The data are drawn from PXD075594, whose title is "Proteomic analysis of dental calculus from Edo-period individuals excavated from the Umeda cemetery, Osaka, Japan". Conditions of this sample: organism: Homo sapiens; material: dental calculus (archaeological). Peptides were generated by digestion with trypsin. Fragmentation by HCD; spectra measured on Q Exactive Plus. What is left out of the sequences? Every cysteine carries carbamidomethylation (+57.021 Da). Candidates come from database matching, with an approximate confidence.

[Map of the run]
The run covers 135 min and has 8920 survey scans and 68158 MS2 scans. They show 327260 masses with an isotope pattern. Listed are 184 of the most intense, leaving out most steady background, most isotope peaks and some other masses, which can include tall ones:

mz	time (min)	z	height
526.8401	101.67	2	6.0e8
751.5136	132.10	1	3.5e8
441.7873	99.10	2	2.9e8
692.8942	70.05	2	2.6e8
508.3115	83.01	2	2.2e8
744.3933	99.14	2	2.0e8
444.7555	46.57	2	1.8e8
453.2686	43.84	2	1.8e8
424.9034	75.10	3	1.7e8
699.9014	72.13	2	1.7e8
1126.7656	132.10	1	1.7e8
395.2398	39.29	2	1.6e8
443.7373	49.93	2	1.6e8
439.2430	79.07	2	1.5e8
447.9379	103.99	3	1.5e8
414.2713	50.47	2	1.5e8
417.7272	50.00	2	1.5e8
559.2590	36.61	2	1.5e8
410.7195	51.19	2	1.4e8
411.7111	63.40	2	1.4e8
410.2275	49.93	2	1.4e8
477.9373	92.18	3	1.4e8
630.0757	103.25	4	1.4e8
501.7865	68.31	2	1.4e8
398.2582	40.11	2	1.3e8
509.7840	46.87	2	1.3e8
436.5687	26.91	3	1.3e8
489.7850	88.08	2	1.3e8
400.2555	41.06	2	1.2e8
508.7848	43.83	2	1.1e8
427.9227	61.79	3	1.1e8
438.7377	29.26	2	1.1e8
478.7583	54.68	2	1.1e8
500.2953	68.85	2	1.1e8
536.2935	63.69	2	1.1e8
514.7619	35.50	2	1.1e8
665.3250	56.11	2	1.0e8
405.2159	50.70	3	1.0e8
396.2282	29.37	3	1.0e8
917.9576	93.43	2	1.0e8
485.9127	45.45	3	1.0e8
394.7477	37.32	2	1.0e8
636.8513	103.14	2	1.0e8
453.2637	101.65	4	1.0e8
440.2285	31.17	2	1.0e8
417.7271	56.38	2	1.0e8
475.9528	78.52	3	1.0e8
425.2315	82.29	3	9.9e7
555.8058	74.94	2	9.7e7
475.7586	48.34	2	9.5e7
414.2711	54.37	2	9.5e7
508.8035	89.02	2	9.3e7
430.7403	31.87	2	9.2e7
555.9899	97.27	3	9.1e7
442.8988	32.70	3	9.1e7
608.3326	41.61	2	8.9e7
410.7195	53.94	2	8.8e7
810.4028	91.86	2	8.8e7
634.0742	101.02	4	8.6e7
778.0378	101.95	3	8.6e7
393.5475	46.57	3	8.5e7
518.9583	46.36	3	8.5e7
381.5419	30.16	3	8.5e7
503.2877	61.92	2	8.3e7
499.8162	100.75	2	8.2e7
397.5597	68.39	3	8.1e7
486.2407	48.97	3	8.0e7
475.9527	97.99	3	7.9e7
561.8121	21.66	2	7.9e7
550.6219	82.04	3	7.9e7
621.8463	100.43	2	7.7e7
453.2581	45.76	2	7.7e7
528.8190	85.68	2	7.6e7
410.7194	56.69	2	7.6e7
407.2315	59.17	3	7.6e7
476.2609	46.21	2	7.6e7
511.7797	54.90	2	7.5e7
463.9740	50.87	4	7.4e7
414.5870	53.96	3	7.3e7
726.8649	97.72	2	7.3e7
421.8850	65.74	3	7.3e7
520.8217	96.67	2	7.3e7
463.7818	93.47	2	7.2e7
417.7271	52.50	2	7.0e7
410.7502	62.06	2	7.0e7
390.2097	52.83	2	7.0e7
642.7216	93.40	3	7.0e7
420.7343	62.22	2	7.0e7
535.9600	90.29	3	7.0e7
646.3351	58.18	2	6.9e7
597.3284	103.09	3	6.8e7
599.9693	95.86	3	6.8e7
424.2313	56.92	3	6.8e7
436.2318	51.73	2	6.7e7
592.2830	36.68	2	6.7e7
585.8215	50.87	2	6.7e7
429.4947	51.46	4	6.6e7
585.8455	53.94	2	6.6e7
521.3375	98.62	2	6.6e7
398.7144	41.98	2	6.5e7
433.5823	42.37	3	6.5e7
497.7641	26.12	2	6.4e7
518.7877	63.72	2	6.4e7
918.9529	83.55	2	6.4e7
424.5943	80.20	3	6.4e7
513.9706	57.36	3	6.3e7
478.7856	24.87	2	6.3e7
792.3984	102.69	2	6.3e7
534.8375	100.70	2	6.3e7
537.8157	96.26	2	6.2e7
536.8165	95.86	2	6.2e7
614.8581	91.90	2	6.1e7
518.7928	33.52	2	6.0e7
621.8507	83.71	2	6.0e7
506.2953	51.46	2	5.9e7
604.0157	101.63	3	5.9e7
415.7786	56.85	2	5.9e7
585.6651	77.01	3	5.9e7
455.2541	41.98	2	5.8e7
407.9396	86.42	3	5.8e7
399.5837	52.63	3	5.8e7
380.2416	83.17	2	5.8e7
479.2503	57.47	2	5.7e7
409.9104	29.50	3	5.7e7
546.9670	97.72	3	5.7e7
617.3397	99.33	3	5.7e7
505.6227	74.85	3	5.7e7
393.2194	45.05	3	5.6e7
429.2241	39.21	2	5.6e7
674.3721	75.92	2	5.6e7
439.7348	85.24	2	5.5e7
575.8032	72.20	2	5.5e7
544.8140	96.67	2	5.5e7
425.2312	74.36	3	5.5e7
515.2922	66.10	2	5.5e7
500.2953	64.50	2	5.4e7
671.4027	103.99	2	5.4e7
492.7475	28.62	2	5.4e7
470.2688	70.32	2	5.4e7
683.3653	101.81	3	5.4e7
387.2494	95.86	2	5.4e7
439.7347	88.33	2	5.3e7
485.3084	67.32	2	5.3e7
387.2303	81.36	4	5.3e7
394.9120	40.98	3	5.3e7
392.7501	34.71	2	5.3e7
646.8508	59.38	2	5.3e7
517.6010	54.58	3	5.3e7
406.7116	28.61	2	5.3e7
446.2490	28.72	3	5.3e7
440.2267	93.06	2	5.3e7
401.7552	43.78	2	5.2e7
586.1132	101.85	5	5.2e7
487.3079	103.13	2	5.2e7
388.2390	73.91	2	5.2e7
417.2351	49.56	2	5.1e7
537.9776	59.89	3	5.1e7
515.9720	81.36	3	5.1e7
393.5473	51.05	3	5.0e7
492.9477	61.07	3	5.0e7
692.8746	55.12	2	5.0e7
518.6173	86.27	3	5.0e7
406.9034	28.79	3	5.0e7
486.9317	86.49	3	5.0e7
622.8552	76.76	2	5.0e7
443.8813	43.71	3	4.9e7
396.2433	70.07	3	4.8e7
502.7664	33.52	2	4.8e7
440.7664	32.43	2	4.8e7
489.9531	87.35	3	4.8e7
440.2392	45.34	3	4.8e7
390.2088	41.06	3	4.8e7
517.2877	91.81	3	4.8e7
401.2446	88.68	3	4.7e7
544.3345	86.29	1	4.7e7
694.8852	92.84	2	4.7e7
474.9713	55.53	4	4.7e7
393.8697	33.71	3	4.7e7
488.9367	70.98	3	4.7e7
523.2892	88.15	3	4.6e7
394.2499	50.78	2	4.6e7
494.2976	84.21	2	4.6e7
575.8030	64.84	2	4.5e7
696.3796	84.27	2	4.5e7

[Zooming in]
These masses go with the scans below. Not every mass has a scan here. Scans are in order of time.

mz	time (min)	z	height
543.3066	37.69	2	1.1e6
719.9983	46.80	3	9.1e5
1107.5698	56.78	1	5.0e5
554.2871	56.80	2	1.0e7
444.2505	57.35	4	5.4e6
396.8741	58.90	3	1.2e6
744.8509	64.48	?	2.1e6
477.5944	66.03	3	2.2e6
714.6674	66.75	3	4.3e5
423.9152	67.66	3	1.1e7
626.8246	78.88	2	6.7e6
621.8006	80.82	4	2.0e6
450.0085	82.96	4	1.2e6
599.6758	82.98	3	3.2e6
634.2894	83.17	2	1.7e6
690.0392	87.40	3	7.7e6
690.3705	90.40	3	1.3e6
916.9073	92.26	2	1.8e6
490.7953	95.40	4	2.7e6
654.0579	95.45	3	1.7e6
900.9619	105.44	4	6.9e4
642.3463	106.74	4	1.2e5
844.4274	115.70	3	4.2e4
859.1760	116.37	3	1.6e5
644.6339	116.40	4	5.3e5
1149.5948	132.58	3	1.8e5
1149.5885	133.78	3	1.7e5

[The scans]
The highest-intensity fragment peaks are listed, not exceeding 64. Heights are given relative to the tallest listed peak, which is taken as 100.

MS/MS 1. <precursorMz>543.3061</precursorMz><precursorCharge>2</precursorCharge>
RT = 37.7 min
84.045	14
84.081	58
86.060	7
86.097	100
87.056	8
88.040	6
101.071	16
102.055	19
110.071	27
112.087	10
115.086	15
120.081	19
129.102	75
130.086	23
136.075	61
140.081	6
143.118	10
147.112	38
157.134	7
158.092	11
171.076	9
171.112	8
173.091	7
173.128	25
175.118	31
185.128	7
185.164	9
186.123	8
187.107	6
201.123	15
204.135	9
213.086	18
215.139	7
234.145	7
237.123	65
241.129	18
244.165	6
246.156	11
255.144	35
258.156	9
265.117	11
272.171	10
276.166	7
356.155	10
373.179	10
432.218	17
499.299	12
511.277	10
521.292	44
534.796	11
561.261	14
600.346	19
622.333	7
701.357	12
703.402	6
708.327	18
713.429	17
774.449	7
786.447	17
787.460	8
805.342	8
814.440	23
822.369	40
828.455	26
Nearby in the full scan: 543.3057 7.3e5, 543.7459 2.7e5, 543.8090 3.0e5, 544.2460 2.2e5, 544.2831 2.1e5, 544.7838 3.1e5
Peptide matches:
* TRDITGGLPR, 99%
Fragment ions: 175.118 = y(1), 272.171 = y(2), 499.299 = y(5), 600.346 = y(6), 713.429 = y(7), 828.455 = y(8), 258.156 = b(2), 373.179 = b(3), 701.357 = b(7), 814.440 = b(8), 158.092 = y(1)-NH3, 255.144 = y(2)-NH3, 241.129 = b(2)-NH3, 356.155 = b(3)-NH3, 786.447 = a(8), 534.796 = precursor-NH3++, 86.097 = immonium L/I, 88.040 = immonium D, 112.087 = immonium R-NH3

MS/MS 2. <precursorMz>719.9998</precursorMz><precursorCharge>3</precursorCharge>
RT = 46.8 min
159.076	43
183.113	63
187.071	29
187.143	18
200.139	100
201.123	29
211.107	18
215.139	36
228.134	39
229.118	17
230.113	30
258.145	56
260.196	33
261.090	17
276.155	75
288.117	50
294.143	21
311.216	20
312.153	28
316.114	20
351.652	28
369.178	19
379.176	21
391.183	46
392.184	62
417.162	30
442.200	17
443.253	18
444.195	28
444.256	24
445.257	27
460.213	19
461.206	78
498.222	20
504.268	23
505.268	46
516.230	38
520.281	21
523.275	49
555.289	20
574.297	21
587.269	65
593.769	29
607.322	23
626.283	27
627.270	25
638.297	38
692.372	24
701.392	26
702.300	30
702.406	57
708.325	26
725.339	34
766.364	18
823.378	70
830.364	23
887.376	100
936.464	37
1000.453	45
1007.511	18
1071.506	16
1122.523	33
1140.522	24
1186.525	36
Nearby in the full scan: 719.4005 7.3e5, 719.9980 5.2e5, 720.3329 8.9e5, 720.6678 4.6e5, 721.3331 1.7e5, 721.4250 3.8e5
Peptide matches:
* QVTGEEVTQDALGGADAHM(+15.99)GR, 99%
Fragment ions: 379.176 = y(3), 516.230 = y(4), 587.269 = y(5), 294.143 = y(5)++, 702.300 = y(6), 351.652 = y(6)++, 830.364 = y(8), 887.376 = y(9), 444.195 = y(9)++, 1000.453 = y(10), 1071.506 = y(11), 1186.525 = y(12), 593.769 = y(12)++, 708.325 = y(14)++, 228.134 = b(2), 523.275 = y(5)-CH4SO, 638.297 = y(6)-CH4SO, 823.378 = y(9)-CH4SO, 936.464 = y(10)-CH4SO, 1122.523 = y(12)-CH4SO, 211.107 = b(2)-NH3, 312.153 = b(3)-NH3, 369.178 = b(4)-NH3, 498.222 = b(5)-NH3, 626.283 = b(6)-H2O, 627.270 = b(6)-NH3, 725.339 = b(7)-H2O, 1140.522 = b(11)-H2O, 200.139 = a(2), 258.145 = VTG internal, 288.117 = TGE internal, 316.114 = GEE internal, 417.162 = TGEE internal

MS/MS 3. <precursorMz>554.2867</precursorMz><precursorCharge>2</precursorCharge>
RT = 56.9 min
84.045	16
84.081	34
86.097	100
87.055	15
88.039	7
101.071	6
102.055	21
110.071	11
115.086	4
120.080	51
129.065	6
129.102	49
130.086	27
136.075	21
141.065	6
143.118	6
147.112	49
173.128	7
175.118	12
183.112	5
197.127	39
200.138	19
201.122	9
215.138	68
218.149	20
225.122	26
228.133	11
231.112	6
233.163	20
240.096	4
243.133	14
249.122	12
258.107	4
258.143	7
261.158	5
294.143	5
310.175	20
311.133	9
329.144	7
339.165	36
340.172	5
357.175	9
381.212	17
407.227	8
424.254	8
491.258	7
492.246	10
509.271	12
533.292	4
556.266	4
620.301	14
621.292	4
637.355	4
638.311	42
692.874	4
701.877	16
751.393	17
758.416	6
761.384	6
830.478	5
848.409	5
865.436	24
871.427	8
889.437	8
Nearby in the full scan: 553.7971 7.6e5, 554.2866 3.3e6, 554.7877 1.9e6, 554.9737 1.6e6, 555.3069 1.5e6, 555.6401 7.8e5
Peptide matches:
* ELNIEQAYK, 99%
Fragment ions: 147.112 = y(1), 310.175 = y(2), 381.212 = y(3), 509.271 = y(4), 638.311 = y(5), 751.393 = y(6), 865.436 = y(7), 243.133 = b(2), 357.175 = b(3), 129.102 = y(1)-H2O, 130.086 = y(1)-NH3, 491.258 = y(4)-H2O, 492.246 = y(4)-NH3, 620.301 = y(5)-H2O, 848.409 = y(7)-NH3, 225.122 = b(2)-H2O, 339.165 = b(3)-H2O, 102.055 = a(1), 215.138 = a(2), 200.138 = LN-CO internal, 228.133 = LN internal, 240.096 = EQ-H2O internal, 258.107 = EQ internal, 311.133 = EQA-H2O internal, 329.144 = EQA internal, 84.045 = immonium E-H2O, 84.081 = immonium K-NH3, 86.097 = immonium L/I, 87.055 = immonium N, 101.071 = immonium Q, 136.075 = immonium Y

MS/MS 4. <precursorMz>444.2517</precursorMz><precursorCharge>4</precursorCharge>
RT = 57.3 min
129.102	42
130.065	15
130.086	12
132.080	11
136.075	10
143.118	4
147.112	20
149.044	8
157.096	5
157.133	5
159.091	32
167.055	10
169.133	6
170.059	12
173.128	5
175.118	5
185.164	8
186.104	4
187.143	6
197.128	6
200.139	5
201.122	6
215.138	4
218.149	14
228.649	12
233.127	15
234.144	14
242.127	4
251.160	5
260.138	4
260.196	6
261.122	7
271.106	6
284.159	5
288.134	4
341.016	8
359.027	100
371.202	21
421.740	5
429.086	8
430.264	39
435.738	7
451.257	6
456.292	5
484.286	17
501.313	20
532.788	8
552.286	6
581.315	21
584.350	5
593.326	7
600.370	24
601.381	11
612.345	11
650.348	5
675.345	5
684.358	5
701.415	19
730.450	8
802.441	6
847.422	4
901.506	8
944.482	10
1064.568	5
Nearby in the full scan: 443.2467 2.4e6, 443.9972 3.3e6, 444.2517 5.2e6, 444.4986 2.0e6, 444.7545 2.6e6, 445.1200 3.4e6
Peptide matches:
* VRDLQPYVGRELEAK at M+1, 90%
Fragment ions: 147.112 = y(1), 218.149 = y(2), 802.441 = y(7), 901.506 = y(8), 451.257 = y(8)++, 1064.568 = y(9), 532.788 = y(9)++, 581.315 = y(10)++, 371.202 = b(3), 186.104 = b(3)++, 484.286 = b(4), 612.345 = b(5), 129.102 = y(1)-H2O, 130.086 = y(1)-NH3, 200.139 = y(2)-H2O, 201.122 = y(2)-NH3, 456.292 = a(4), 584.350 = a(5), 136.075 = immonium Y

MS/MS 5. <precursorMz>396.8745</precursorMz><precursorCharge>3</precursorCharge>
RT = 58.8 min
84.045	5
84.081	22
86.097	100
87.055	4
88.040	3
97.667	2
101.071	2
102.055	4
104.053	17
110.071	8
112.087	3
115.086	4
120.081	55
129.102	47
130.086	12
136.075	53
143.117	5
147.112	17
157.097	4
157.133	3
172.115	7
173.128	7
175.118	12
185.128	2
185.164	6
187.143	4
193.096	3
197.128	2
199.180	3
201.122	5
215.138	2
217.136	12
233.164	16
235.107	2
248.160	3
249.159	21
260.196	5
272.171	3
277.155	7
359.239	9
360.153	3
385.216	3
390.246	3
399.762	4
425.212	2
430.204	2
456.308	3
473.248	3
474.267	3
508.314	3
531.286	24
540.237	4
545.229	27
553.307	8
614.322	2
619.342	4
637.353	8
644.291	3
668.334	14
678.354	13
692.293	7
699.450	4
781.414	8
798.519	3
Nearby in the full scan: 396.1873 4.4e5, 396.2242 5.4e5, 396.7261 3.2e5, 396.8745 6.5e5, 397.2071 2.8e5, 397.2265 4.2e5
Peptide matches:
* MLYLDYSRK, 75%
* something unlisted, 25%
Fragment ions: 147.112 = y(1), 390.246 = y(3), 553.307 = y(4), 277.155 = y(4)++, 668.334 = y(5), 781.414 = y(6), 129.102 = y(1)-H2O, 130.086 = y(1)-NH3, 217.136 = a(2), 84.081 = immonium K-NH3, 86.097 = immonium L/I, 88.040 = immonium D, 104.053 = immonium M, 112.087 = immonium R-NH3, 136.075 = immonium Y

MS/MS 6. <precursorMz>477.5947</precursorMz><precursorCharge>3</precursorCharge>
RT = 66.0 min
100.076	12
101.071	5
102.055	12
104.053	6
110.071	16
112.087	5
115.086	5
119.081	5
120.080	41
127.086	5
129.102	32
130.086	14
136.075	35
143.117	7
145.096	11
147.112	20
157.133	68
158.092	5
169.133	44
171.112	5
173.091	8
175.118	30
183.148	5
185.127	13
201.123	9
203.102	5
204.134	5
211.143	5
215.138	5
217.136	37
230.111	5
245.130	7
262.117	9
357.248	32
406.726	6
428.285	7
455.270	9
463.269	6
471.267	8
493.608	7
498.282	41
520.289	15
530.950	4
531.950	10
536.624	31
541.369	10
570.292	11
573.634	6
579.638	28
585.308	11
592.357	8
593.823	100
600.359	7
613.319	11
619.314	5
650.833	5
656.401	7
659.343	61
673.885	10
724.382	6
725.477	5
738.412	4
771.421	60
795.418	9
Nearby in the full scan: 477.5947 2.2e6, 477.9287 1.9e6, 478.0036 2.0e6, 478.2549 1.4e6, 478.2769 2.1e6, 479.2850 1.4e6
Peptide matches:
* IMFNLARNPQAR, 99%
Fragment ions: 175.118 = y(1), 471.267 = y(4), 585.308 = y(5), 406.726 = y(7)++, 463.269 = y(8)++, 520.289 = y(9)++, 593.823 = y(10)++, 659.343 = y(11)++, 245.130 = b(2), 158.092 = y(1)-NH3, 724.382 = y(6)-NH3, 795.418 = y(7)-NH3, 650.833 = y(11)-NH3++, 217.136 = a(2), 455.270 = NLAR internal, 101.071 = immonium Q, 104.053 = immonium M, 112.087 = immonium R-NH3, 120.080 = immonium F

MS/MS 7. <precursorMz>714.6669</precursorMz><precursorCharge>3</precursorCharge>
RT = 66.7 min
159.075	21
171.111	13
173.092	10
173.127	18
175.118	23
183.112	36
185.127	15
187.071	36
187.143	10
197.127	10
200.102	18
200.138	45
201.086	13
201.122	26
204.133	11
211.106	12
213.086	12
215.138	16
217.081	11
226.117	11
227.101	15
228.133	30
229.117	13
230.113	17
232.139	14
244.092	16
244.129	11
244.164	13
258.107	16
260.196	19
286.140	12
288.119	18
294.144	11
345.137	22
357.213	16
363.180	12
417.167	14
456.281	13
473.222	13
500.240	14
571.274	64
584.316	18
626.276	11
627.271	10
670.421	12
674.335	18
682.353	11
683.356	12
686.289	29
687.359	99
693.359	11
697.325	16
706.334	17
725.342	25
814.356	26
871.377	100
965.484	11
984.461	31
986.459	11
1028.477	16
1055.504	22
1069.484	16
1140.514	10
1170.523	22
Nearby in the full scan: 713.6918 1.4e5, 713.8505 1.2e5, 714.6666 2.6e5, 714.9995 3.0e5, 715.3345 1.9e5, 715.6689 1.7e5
Compared with scan 2, this peptide measures about 16.00 Da lighter. Recurring here: scan 2's b(2). Shifted by that mass, divided by the ion's charge: scan 2's y(3) to 363.180, y(4) to 500.240, y(5) to 571.274, y(5)++ to 286.140, y(8) to 814.356.
Peptide matches:
* QVTGEEVTQDALGGADAHMGR, 99%
Fragment ions: 175.118 = y(1), 232.139 = y(2), 363.180 = y(3), 500.240 = y(4), 571.274 = y(5), 286.140 = y(5)++, 814.356 = y(8), 871.377 = y(9), 984.461 = y(10), 1055.504 = y(11), 1170.523 = y(12), 228.133 = b(2), 211.106 = b(2)-NH3, 626.276 = b(6)-H2O, 725.342 = b(7)-H2O, 1069.484 = b(10)-H2O, 1140.514 = b(11)-H2O, 200.138 = a(2), 244.092 = GAD internal, 258.107 = ADA internal, 288.119 = TGE internal, 345.137 = TQD internal

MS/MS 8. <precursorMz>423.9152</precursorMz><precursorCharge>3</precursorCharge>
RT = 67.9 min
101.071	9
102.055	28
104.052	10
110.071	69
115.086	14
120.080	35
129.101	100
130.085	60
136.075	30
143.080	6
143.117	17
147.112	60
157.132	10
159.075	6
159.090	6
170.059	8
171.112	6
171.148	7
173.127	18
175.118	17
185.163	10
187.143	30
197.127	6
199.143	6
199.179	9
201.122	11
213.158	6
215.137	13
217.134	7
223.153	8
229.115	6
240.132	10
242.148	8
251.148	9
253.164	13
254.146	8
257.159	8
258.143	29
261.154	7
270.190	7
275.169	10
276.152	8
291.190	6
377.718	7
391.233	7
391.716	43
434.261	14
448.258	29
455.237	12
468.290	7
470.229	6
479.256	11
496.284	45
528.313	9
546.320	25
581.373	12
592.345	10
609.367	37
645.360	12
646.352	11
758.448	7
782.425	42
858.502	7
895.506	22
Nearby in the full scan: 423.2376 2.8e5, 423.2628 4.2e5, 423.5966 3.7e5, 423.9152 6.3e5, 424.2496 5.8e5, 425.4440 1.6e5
Peptide matches:
* HFRLVEIVEK, 70%
* something unlisted, 30%
Fragment ions: 147.112 = y(1), 276.152 = y(2), 782.425 = b(6), 391.716 = b(6)++, 895.506 = b(7), 448.258 = b(7)++, 129.101 = y(1)-H2O, 130.085 = y(1)-NH3, 258.143 = y(2)-H2O, 102.055 = immonium E, 110.071 = immonium H, 120.080 = immonium F

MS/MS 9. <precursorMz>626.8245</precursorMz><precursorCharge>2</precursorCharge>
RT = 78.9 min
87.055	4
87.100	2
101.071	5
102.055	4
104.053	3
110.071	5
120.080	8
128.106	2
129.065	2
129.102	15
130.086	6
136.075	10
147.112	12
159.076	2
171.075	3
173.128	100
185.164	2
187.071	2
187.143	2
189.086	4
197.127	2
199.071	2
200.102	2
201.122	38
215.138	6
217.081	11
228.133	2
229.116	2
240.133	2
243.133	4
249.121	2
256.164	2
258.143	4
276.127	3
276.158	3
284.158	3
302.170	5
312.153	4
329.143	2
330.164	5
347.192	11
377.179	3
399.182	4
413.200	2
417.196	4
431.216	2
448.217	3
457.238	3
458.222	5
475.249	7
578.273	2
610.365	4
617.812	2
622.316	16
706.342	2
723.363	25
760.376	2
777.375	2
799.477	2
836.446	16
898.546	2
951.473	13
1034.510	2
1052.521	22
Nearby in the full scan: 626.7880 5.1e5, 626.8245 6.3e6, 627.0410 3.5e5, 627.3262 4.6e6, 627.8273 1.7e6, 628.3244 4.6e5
Peptide matches:
* SLTDLTFQAEK, 99%
Fragment ions: 147.112 = y(1), 347.192 = y(3), 475.249 = y(4), 622.316 = y(5), 723.363 = y(6), 836.446 = y(7), 951.473 = y(8), 1052.521 = y(9), 201.122 = b(2), 302.170 = b(3), 417.196 = b(4), 129.102 = y(1)-H2O, 130.086 = y(1)-NH3, 258.143 = y(2)-H2O, 330.164 = y(3)-NH3, 457.238 = y(4)-H2O, 458.222 = y(4)-NH3, 706.342 = y(6)-NH3, 1034.510 = y(9)-H2O, 284.158 = b(3)-H2O, 399.182 = b(4)-H2O, 173.128 = a(2), 617.812 = precursor-H2O++, 187.143 = LT-CO internal, 189.086 = TD-CO internal, 197.127 = LT-H2O internal, 199.071 = TD-H2O internal, 200.102 = QA internal, 215.138 = LT internal, 217.081 = TD internal, 229.116 = DL internal, 249.121 = TF internal, 329.143 = QAE internal, 377.179 = TFQ internal, 448.217 = TFQA internal, 101.071 = immonium Q, 102.055 = immonium E, 120.080 = immonium F

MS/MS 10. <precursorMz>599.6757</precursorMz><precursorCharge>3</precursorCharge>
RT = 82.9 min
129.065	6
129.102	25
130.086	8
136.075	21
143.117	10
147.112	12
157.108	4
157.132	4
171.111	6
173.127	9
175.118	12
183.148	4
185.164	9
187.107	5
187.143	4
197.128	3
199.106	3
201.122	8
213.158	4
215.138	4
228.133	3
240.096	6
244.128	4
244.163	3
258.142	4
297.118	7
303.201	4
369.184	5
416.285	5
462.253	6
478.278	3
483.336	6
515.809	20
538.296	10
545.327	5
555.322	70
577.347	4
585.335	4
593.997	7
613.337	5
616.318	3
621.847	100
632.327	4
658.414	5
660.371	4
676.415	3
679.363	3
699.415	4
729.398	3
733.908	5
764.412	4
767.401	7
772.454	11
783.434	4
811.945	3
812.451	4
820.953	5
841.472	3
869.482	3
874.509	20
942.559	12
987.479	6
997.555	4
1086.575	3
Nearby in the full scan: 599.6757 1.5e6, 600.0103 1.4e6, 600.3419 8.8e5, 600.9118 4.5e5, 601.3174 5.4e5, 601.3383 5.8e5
Peptide matches:
* RLGIDPDRPTVVFVGR, 99%
Fragment ions: 175.118 = y(1), 478.278 = y(4), 577.347 = y(5), 676.415 = y(6), 874.509 = y(8), 515.809 = y(9)++, 621.847 = y(11)++, 679.363 = y(12)++, 764.412 = y(14)++, 820.953 = y(15)++, 555.322 = b(5), 767.401 = b(7), 462.253 = b(8)++, 660.371 = b(12)++, 733.908 = b(13)++, 783.434 = b(14)++, 811.945 = b(15)++, 157.108 = y(1)-H2O, 613.337 = y(11)-NH3++, 812.451 = y(15)-NH3++, 538.296 = b(5)-NH3, 593.997 = precursor-NH3+++, 143.117 = LG-CO internal, 171.111 = LG internal, 173.127 = TV-CO internal, 199.106 = PT internal, 201.122 = TV internal, 369.184 = PDR internal

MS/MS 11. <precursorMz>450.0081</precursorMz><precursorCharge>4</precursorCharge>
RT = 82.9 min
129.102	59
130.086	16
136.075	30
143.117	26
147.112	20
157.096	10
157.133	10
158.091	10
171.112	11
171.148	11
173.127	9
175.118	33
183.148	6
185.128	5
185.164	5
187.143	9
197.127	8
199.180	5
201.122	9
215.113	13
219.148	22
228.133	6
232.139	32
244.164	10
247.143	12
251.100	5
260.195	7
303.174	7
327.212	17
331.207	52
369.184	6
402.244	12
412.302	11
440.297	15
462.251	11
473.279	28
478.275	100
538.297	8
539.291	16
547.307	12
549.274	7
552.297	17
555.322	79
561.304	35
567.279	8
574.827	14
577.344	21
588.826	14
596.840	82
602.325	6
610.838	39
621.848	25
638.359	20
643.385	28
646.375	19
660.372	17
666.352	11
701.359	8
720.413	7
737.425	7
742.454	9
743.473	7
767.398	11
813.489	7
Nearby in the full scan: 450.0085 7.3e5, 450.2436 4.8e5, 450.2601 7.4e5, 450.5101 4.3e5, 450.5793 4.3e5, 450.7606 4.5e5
The same neutral mass as scan 10, at another charge and at about the same time. The peaks in common include scan 10's b(5), b(7), b(8)++, b(12)++, y(1), y(4), y(5) and y(11)++.
Peptide matches:
* RLGIDPDRPTVVFVGR, 99%
Fragment ions: 175.118 = y(1), 232.139 = y(2), 331.207 = y(3), 478.275 = y(4), 577.344 = y(5), 621.848 = y(11)++, 327.212 = b(3), 440.297 = b(4), 555.322 = b(5), 767.398 = b(7), 462.251 = b(8)++, 561.304 = b(10)++, 610.838 = b(11)++, 660.372 = b(12)++, 158.091 = y(1)-NH3, 215.113 = y(2)-NH3, 538.297 = b(5)-NH3, 552.297 = b(10)-H2O++, 602.325 = b(11)-NH3++, 412.302 = a(4), 129.102 = VG-CO internal, 143.117 = LG-CO internal, 157.096 = VG internal, 171.112 = LG internal, 173.127 = TV-CO internal, 201.122 = TV internal, 219.148 = VF-CO internal, 247.143 = VF internal, 369.184 = PDR internal, 666.352 = PDRPTV internal

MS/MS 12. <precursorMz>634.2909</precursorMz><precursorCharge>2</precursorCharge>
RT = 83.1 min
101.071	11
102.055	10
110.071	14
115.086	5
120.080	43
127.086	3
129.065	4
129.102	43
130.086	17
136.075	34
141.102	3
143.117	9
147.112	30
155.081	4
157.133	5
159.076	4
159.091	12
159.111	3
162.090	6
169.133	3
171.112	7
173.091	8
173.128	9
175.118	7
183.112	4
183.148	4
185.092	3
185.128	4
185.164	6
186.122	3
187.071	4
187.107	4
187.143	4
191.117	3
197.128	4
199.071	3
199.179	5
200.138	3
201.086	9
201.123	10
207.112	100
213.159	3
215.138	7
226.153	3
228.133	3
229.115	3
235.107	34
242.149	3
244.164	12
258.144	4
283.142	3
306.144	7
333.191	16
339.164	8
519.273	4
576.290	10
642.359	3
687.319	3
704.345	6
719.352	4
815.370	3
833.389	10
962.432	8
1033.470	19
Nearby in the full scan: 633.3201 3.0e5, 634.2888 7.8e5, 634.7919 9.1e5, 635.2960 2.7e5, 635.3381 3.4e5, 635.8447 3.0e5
Peptide matches: unknown

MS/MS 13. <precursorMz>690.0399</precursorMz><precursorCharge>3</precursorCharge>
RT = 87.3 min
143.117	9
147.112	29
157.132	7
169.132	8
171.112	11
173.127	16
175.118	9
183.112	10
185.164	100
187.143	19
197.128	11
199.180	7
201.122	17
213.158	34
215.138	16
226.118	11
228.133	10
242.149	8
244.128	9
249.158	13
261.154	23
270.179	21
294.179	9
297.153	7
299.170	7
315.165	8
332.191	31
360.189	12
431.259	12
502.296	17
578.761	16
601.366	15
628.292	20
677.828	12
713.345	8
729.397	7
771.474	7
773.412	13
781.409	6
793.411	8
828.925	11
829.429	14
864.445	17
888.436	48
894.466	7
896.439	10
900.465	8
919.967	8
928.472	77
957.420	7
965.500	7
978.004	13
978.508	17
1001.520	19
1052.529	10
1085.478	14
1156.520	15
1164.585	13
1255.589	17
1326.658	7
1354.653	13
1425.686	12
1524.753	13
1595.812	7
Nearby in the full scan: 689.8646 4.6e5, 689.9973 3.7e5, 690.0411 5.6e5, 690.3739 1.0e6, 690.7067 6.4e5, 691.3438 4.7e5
Peptide matches:
* IVGAAAEEGRDLDAVVAVANK, 99%
Fragment ions: 147.112 = y(1), 261.154 = y(2), 332.191 = y(3), 431.259 = y(4), 502.296 = y(5), 601.366 = y(6), 771.474 = y(8), 793.411 = y(15)++, 828.925 = y(16)++, 864.445 = y(17)++, 928.472 = y(19)++, 978.004 = y(20)++, 213.158 = b(2), 270.179 = b(3), 244.128 = y(2)-NH3, 315.165 = y(3)-NH3, 919.967 = y(19)-NH3++, 1164.585 = b(12)-H2O, 185.164 = a(2), 143.117 = AV-CO internal, 171.112 = AV internal, 228.133 = VGA internal, 242.149 = AVA internal, 299.170 = VGAA internal, 829.429 = y(16)++ iso1, 978.508 = y(20)++ iso1

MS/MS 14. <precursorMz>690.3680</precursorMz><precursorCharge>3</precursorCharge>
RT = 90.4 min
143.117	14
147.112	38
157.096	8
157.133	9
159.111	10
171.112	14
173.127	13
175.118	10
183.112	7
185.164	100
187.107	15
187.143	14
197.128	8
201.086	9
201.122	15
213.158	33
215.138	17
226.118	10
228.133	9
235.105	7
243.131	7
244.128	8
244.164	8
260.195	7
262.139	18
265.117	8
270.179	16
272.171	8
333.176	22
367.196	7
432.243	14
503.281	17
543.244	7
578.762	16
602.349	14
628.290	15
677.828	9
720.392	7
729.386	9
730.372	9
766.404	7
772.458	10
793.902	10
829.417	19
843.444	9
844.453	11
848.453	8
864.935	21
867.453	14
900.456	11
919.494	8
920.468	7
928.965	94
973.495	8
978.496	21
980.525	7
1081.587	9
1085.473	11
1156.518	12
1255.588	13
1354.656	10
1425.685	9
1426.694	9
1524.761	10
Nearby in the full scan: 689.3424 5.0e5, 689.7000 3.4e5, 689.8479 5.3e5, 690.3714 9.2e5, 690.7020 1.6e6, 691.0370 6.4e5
Compared with scan 13, this peptide measures about 0.98 Da heavier. Shared peaks include scan 13's b(2), b(3) and y(1). Shifted by that mass: that scan's y(2) to 262.139, y(3) to 333.176, y(4) to 432.243, y(5) to 503.281, y(6) to 602.349.
Peptide matches:
* IVGAAAEEGRDLDAVVAVAN(+0.98)K, 99%
Fragment ions: 147.112 = y(1), 262.139 = y(2), 333.176 = y(3), 432.243 = y(4), 503.281 = y(5), 602.349 = y(6), 772.458 = y(8), 729.386 = y(14)++, 793.902 = y(15)++, 829.417 = y(16)++, 864.935 = y(17)++, 900.456 = y(18)++, 928.965 = y(19)++, 978.496 = y(20)++, 213.158 = b(2), 270.179 = b(3), 244.128 = y(2)-H2O, 185.164 = a(2), 143.117 = AV-CO internal, 157.096 = VG internal, 171.112 = AV internal, 201.086 = AE internal, 228.133 = VGA internal

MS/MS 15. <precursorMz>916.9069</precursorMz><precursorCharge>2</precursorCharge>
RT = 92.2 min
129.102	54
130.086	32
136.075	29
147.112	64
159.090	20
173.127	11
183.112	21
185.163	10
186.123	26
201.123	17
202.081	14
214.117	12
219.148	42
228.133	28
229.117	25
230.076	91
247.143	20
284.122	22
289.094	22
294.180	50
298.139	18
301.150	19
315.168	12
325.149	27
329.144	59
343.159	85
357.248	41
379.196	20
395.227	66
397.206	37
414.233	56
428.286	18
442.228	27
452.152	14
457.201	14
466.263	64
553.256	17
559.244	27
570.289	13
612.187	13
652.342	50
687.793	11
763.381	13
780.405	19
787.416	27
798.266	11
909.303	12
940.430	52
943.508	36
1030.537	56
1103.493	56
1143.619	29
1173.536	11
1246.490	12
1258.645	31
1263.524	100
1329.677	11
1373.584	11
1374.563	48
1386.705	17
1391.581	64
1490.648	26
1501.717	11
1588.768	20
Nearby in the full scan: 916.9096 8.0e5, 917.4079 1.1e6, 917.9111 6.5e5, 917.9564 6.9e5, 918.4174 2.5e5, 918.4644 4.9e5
Peptide matches:
* LN(+0.98)NVQCYCQWATFK, 80%
* LNN(+0.98)VQCYCQWATFK, 15%
Localization is not certain.
Fragment ions, assuming the first: 147.112 = y(1), 294.180 = y(2), 395.227 = y(3), 466.263 = y(4), 652.342 = y(5), 780.405 = y(6), 940.430 = y(7), 1103.493 = y(8), 1263.524 = y(9), 1391.581 = y(10), 1490.648 = y(11), 229.117 = b(2), 343.159 = b(3), 442.228 = b(4), 570.289 = b(5), 129.102 = y(1)-H2O, 130.086 = y(1)-NH3, 763.381 = y(6)-NH3, 1246.490 = y(9)-NH3, 1374.563 = y(10)-NH3, 325.149 = b(3)-H2O, 553.256 = b(5)-NH3, 201.123 = a(2), 315.168 = a(3), 414.233 = a(4), 186.123 = NV-CO internal, 202.081 = N(+0.98)N-CO internal, 214.117 = NV internal, 228.133 = VQ internal, 230.076 = N(+0.98)N internal, 289.094 = QC internal, 329.144 = N(+0.98)NV internal, 457.201 = N(+0.98)NVQ internal, 612.187 = QCYC internal, 136.075 = immonium Y, 159.090 = immonium W

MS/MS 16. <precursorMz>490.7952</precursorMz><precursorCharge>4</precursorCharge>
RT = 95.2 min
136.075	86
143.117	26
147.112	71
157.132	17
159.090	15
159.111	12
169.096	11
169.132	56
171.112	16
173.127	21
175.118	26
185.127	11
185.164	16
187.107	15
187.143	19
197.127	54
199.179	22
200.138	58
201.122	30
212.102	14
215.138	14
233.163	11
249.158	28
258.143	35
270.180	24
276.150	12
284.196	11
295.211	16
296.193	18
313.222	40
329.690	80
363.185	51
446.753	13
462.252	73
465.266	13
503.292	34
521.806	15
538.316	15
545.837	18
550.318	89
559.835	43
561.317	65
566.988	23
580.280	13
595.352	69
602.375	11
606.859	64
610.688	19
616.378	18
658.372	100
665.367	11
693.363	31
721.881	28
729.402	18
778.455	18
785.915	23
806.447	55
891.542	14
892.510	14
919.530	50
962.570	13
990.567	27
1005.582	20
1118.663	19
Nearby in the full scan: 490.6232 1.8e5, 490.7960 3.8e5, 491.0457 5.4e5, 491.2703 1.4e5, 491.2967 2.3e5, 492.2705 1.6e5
Peptide matches:
* AKIPNPRDIILAPVVSEK, 99%
Fragment ions: 147.112 = y(1), 363.185 = y(3), 462.252 = y(4), 561.317 = y(5), 658.372 = y(6), 329.690 = y(6)++, 200.138 = b(2), 313.222 = b(3), 446.753 = b(8)++, 1005.582 = b(9), 503.292 = b(9)++, 1118.663 = b(10), 559.835 = b(10)++, 616.378 = b(11)++, 258.143 = y(2)-H2O, 295.211 = b(3)-H2O, 296.193 = b(3)-NH3, 197.127 = b(4)-NH3++, 157.132 = LA-CO internal, 159.111 = VS-CO internal, 169.096 = AP internal, 185.127 = LA internal, 187.107 = VS internal, 212.102 = PN internal, 580.280 = PNPRD internal, 595.352 = PRDII internal, 693.363 = PNPRDI internal

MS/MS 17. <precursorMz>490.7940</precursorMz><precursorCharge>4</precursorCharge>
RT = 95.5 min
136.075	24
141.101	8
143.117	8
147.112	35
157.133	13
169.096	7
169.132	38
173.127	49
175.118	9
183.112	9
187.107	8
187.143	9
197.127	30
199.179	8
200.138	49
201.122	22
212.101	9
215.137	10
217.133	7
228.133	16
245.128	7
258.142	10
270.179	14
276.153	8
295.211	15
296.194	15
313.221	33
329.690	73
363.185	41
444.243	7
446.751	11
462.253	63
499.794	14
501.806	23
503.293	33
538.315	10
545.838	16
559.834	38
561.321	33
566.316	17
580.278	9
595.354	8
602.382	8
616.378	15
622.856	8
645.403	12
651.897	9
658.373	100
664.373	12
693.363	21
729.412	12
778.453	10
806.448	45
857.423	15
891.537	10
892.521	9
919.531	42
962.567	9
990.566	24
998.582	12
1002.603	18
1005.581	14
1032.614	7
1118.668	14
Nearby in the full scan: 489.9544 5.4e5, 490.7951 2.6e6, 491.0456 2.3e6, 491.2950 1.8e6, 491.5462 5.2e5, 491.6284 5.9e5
Same precursor as scan 16 and at about the same time. Recurring here: that scan's b(10)++, b(11)++, y(1), y(3), y(4), y(5), y(6) and y(6)++.
Peptide matches:
* AKIPNPRDIILAPVVSEK, 99%
Fragment ions: 147.112 = y(1), 276.153 = y(2), 363.185 = y(3), 462.253 = y(4), 561.321 = y(5), 658.373 = y(6), 329.690 = y(6)++, 729.412 = y(7), 200.138 = b(2), 313.221 = b(3), 446.751 = b(8)++, 1005.581 = b(9), 503.293 = b(9)++, 1118.668 = b(10), 559.834 = b(10)++, 616.378 = b(11)++, 651.897 = b(12)++, 258.142 = y(2)-H2O, 444.243 = y(4)-H2O, 183.112 = b(2)-NH3, 295.211 = b(3)-H2O, 296.194 = b(3)-NH3, 197.127 = b(4)-NH3++, 141.101 = AP-CO internal, 169.096 = AP internal, 187.107 = VS internal, 212.101 = PN internal, 580.278 = PNPRD internal, 595.354 = PRDII internal, 693.363 = PNPRDI internal

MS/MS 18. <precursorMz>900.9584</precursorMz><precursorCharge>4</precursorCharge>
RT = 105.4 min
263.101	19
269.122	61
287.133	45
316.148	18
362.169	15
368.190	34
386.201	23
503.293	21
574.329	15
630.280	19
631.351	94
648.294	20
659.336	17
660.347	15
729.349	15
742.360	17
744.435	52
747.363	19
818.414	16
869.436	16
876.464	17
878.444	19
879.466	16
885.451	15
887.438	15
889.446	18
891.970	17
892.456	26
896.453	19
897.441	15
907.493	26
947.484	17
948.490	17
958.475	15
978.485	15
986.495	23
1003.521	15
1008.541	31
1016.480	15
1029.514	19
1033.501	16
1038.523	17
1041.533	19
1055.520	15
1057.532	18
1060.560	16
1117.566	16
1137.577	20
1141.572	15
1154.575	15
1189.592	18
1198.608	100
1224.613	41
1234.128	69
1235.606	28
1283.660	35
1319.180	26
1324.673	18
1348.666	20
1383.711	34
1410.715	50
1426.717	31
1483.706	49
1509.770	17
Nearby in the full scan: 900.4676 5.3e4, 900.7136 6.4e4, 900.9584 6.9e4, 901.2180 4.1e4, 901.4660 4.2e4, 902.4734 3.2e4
Peptide matches:
* NATVDFVSGAAVAPELTHATHVSVSETYIGAGATVR at M+2, 99%
Fragment ions: 503.293 = y(5), 574.329 = y(6), 631.351 = y(7), 744.435 = y(8), 907.493 = y(9), 1008.541 = y(10), 1137.577 = y(11), 1224.613 = y(12), 1410.715 = y(14), 1509.770 = y(15), 978.485 = y(19)++, 1198.608 = y(23)++, 1234.128 = y(24)++, 1283.660 = y(25)++, 1319.180 = y(26)++, 1426.717 = y(29)++, 287.133 = b(3), 386.201 = b(4), 648.294 = b(6), 747.363 = b(7), 1033.501 = b(11), 1141.572 = y(22)-NH3++, 1189.592 = y(23)-H2O++, 269.122 = b(3)-H2O, 368.190 = b(4)-H2O, 630.280 = b(6)-H2O, 729.349 = b(7)-H2O, 263.101 = DF internal, 316.148 = TVD internal, 362.169 = VDF internal

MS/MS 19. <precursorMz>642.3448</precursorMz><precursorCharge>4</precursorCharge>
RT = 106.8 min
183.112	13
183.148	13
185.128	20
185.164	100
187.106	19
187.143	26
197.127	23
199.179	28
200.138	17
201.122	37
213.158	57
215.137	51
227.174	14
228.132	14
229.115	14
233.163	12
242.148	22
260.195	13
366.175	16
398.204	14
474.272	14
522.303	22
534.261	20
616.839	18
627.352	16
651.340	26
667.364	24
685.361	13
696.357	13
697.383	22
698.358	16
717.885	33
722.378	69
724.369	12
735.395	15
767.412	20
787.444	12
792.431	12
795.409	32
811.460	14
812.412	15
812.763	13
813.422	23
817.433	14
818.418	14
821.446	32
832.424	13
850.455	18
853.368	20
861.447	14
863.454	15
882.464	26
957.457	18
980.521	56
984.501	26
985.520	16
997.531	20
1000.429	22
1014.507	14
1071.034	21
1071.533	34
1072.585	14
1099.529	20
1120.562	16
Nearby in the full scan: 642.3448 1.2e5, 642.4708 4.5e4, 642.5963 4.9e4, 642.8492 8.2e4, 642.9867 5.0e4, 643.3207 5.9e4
Peptide matches:
* LQVEHPVTEVTTGLDLVREQFR, 98%
Fragment ions: 735.395 = y(5), 474.272 = y(7)++, 616.839 = y(10)++, 667.364 = y(11)++, 717.885 = y(12)++, 767.412 = y(13)++, 882.464 = y(15)++, 980.521 = y(17)++, 818.418 = y(21)+++, 242.148 = b(2), 696.357 = b(13)++, 817.433 = y(6)-NH3, 985.520 = b(18)-H2O++

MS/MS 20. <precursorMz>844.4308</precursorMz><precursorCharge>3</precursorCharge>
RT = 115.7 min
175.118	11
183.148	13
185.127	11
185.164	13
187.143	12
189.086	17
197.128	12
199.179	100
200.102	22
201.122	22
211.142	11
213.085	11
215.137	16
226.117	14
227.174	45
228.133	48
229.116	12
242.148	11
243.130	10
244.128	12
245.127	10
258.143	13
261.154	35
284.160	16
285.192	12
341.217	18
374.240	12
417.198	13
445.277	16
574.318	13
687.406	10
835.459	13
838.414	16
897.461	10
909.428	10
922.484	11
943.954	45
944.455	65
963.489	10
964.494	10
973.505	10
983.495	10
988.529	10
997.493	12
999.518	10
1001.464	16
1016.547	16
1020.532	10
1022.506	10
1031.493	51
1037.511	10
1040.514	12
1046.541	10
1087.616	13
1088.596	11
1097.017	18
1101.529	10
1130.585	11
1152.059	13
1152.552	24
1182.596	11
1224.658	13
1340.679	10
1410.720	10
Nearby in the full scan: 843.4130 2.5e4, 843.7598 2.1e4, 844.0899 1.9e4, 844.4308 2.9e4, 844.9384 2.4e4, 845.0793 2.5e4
Peptide matches:
* LITSLDPDTYADHASEIIEAINK at M+2, 99%
Fragment ions: 261.154 = y(2), 374.240 = y(3), 445.277 = y(4), 574.318 = y(5), 687.406 = y(6), 1016.547 = y(9), 1087.616 = y(10), 1224.658 = y(11), 1410.720 = y(13), 943.954 = y(17)++, 1001.464 = y(18)++, 1101.529 = y(20)++, 1152.059 = y(21)++, 227.174 = b(2), 244.128 = y(2)-NH3, 999.518 = y(9)-NH3, 199.179 = a(2), 417.198 = TSLD internal, 944.455 = y(17)++ iso1, 1152.552 = y(21)++ iso1

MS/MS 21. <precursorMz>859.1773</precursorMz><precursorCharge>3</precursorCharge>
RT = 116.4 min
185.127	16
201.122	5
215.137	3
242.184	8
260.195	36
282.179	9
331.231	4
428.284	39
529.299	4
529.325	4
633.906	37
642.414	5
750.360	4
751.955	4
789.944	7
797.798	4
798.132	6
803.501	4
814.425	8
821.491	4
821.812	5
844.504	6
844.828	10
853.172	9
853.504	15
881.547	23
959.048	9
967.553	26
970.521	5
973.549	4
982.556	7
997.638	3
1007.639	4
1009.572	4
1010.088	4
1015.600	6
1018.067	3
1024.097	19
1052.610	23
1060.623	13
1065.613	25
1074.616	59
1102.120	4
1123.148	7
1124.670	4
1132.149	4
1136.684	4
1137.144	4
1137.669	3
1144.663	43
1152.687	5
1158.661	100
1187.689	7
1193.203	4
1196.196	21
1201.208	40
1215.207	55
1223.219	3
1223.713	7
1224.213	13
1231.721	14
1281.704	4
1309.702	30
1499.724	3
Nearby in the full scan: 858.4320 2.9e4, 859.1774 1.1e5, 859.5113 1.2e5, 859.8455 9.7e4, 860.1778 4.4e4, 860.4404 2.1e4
Peptide matches:
* IASGSLLGDRPIELRLLEITPALK, 99%
Fragment ions: 260.195 = y(2), 331.231 = y(3), 428.284 = y(4), 529.325 = y(5), 642.414 = y(6), 997.638 = y(9), 633.906 = y(11)++, 803.501 = y(14)++, 881.547 = y(15)++, 1152.687 = y(21)++, 1196.196 = y(22)++, 797.798 = y(22)+++, 1231.721 = y(23)++, 185.127 = b(2), 529.299 = b(6), 814.425 = b(9), 970.521 = b(10), 1309.702 = b(13), 789.944 = b(15)++, 967.553 = b(18)++, 1024.097 = b(19)++, 1074.616 = b(20)++, 1123.148 = b(21)++, 1158.661 = b(22)++, 1215.207 = b(23)++, 242.184 = y(2)-H2O, 1136.684 = y(10)-NH3, 1015.600 = y(18)-NH3++, 1187.689 = y(22)-NH3++, 959.048 = b(18)-NH3++, 1065.613 = b(20)-H2O++, 1281.704 = a(13), 853.172 = precursor-H2O+++, 853.504 = precursor-NH3+++, 201.122 = SL internal, 215.137 = IT internal, 282.179 = PAL internal, 798.132 = y(22)+++ iso1

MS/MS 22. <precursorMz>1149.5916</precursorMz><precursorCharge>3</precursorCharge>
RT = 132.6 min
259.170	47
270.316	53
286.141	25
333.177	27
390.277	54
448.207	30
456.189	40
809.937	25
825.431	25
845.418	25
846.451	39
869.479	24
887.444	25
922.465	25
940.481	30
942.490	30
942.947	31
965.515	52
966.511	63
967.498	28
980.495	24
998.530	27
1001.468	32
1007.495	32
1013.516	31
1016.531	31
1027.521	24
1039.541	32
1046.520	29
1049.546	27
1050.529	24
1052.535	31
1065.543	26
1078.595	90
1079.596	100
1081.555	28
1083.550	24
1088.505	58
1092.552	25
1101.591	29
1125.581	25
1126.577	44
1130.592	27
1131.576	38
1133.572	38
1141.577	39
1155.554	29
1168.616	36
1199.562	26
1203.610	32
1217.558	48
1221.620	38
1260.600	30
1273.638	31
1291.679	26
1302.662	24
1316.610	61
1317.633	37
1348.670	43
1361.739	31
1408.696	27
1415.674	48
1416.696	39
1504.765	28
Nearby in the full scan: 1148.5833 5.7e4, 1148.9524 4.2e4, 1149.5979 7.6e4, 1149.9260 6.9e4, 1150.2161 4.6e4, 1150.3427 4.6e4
Peptide matches:
* VLAQRNPADLPWGDLGVEVVVESTGFFTDGEK at M+1, 85%
* something unlisted, 15%
Fragment ions: 333.177 = y(3), 448.207 = y(4), 1001.468 = y(9), 1088.505 = y(10), 1217.558 = y(11), 1316.610 = y(12), 1415.674 = y(13), 965.515 = b(9), 1078.595 = b(10), 1361.739 = b(12), 966.511 = b(18)++, 286.141 = GDL internal, 456.189 = PWGD internal, 1079.596 = b(10) iso1

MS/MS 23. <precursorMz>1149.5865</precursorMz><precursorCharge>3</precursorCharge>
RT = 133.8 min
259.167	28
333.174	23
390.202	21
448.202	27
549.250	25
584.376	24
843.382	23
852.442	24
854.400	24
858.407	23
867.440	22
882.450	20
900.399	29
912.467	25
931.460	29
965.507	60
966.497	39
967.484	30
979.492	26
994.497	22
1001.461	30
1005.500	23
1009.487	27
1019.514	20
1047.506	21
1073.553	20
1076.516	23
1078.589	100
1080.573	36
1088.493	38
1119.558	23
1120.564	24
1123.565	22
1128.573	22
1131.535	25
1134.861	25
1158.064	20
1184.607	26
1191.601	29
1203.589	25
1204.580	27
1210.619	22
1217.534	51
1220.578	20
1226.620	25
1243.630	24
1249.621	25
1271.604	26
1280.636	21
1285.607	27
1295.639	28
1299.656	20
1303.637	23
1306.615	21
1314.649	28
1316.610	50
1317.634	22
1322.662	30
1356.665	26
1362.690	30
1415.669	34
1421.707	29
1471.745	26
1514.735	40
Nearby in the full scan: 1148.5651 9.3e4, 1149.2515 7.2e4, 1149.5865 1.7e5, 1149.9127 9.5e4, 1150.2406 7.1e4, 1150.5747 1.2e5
Peptide matches:
* VLAQRNPADLPWGDLGVEVVVESTGFFTDGEK at M+1, 90%
Fragment ions: 333.174 = y(3), 448.202 = y(4), 549.250 = y(5), 843.382 = y(7), 900.399 = y(8), 1001.461 = y(9), 1088.493 = y(10), 1217.534 = y(11), 1316.610 = y(12), 1415.669 = y(13), 1514.735 = y(14), 965.507 = b(9), 1078.589 = b(10), 852.442 = b(16)++, 966.497 = b(18)++, 1005.500 = y(19)-H2O++

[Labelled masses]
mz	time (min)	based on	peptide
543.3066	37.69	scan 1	TRDITGGLPR
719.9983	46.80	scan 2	QVTGEEVTQDALGGADAHM(+15.99)GR
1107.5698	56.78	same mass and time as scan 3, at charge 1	ELNIEQAYK
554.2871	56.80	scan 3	ELNIEQAYK
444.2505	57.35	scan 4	VRDLQPYVGRELEAK at M+1
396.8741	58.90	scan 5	MLYLDYSRK (uncertain)
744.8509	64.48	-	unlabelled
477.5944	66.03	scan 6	IMFNLARNPQAR
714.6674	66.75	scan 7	QVTGEEVTQDALGGADAHMGR
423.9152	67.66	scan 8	HFRLVEIVEK (uncertain)
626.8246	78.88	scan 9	SLTDLTFQAEK
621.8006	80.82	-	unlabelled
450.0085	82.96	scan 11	RLGIDPDRPTVVFVGR
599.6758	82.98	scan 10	RLGIDPDRPTVVFVGR
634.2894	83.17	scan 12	unlabelled
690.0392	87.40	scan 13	IVGAAAEEGRDLDAVVAVANK
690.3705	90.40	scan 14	IVGAAAEEGRDLDAVVAVAN(+0.98)K
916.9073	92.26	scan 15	LN(+0.98)NVQCYCQWATFK (site uncertain)
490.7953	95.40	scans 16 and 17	AKIPNPRDIILAPVVSEK
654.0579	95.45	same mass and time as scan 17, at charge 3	AKIPNPRDIILAPVVSEK
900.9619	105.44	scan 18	NATVDFVSGAAVAPELTHATHVSVSETYIGAGATVR at M+2
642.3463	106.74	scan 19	LQVEHPVTEVTTGLDLVREQFR
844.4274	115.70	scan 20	LITSLDPDTYADHASEIIEAINK at M+2
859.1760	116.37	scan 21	IASGSLLGDRPIELRLLEITPALK
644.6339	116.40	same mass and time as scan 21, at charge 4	IASGSLLGDRPIELRLLEITPALK
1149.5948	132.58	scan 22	VLAQRNPADLPWGDLGVEVVVESTGFFTDGEK at M+1
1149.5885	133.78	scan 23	VLAQRNPADLPWGDLGVEVVVESTGFFTDGEK at M+1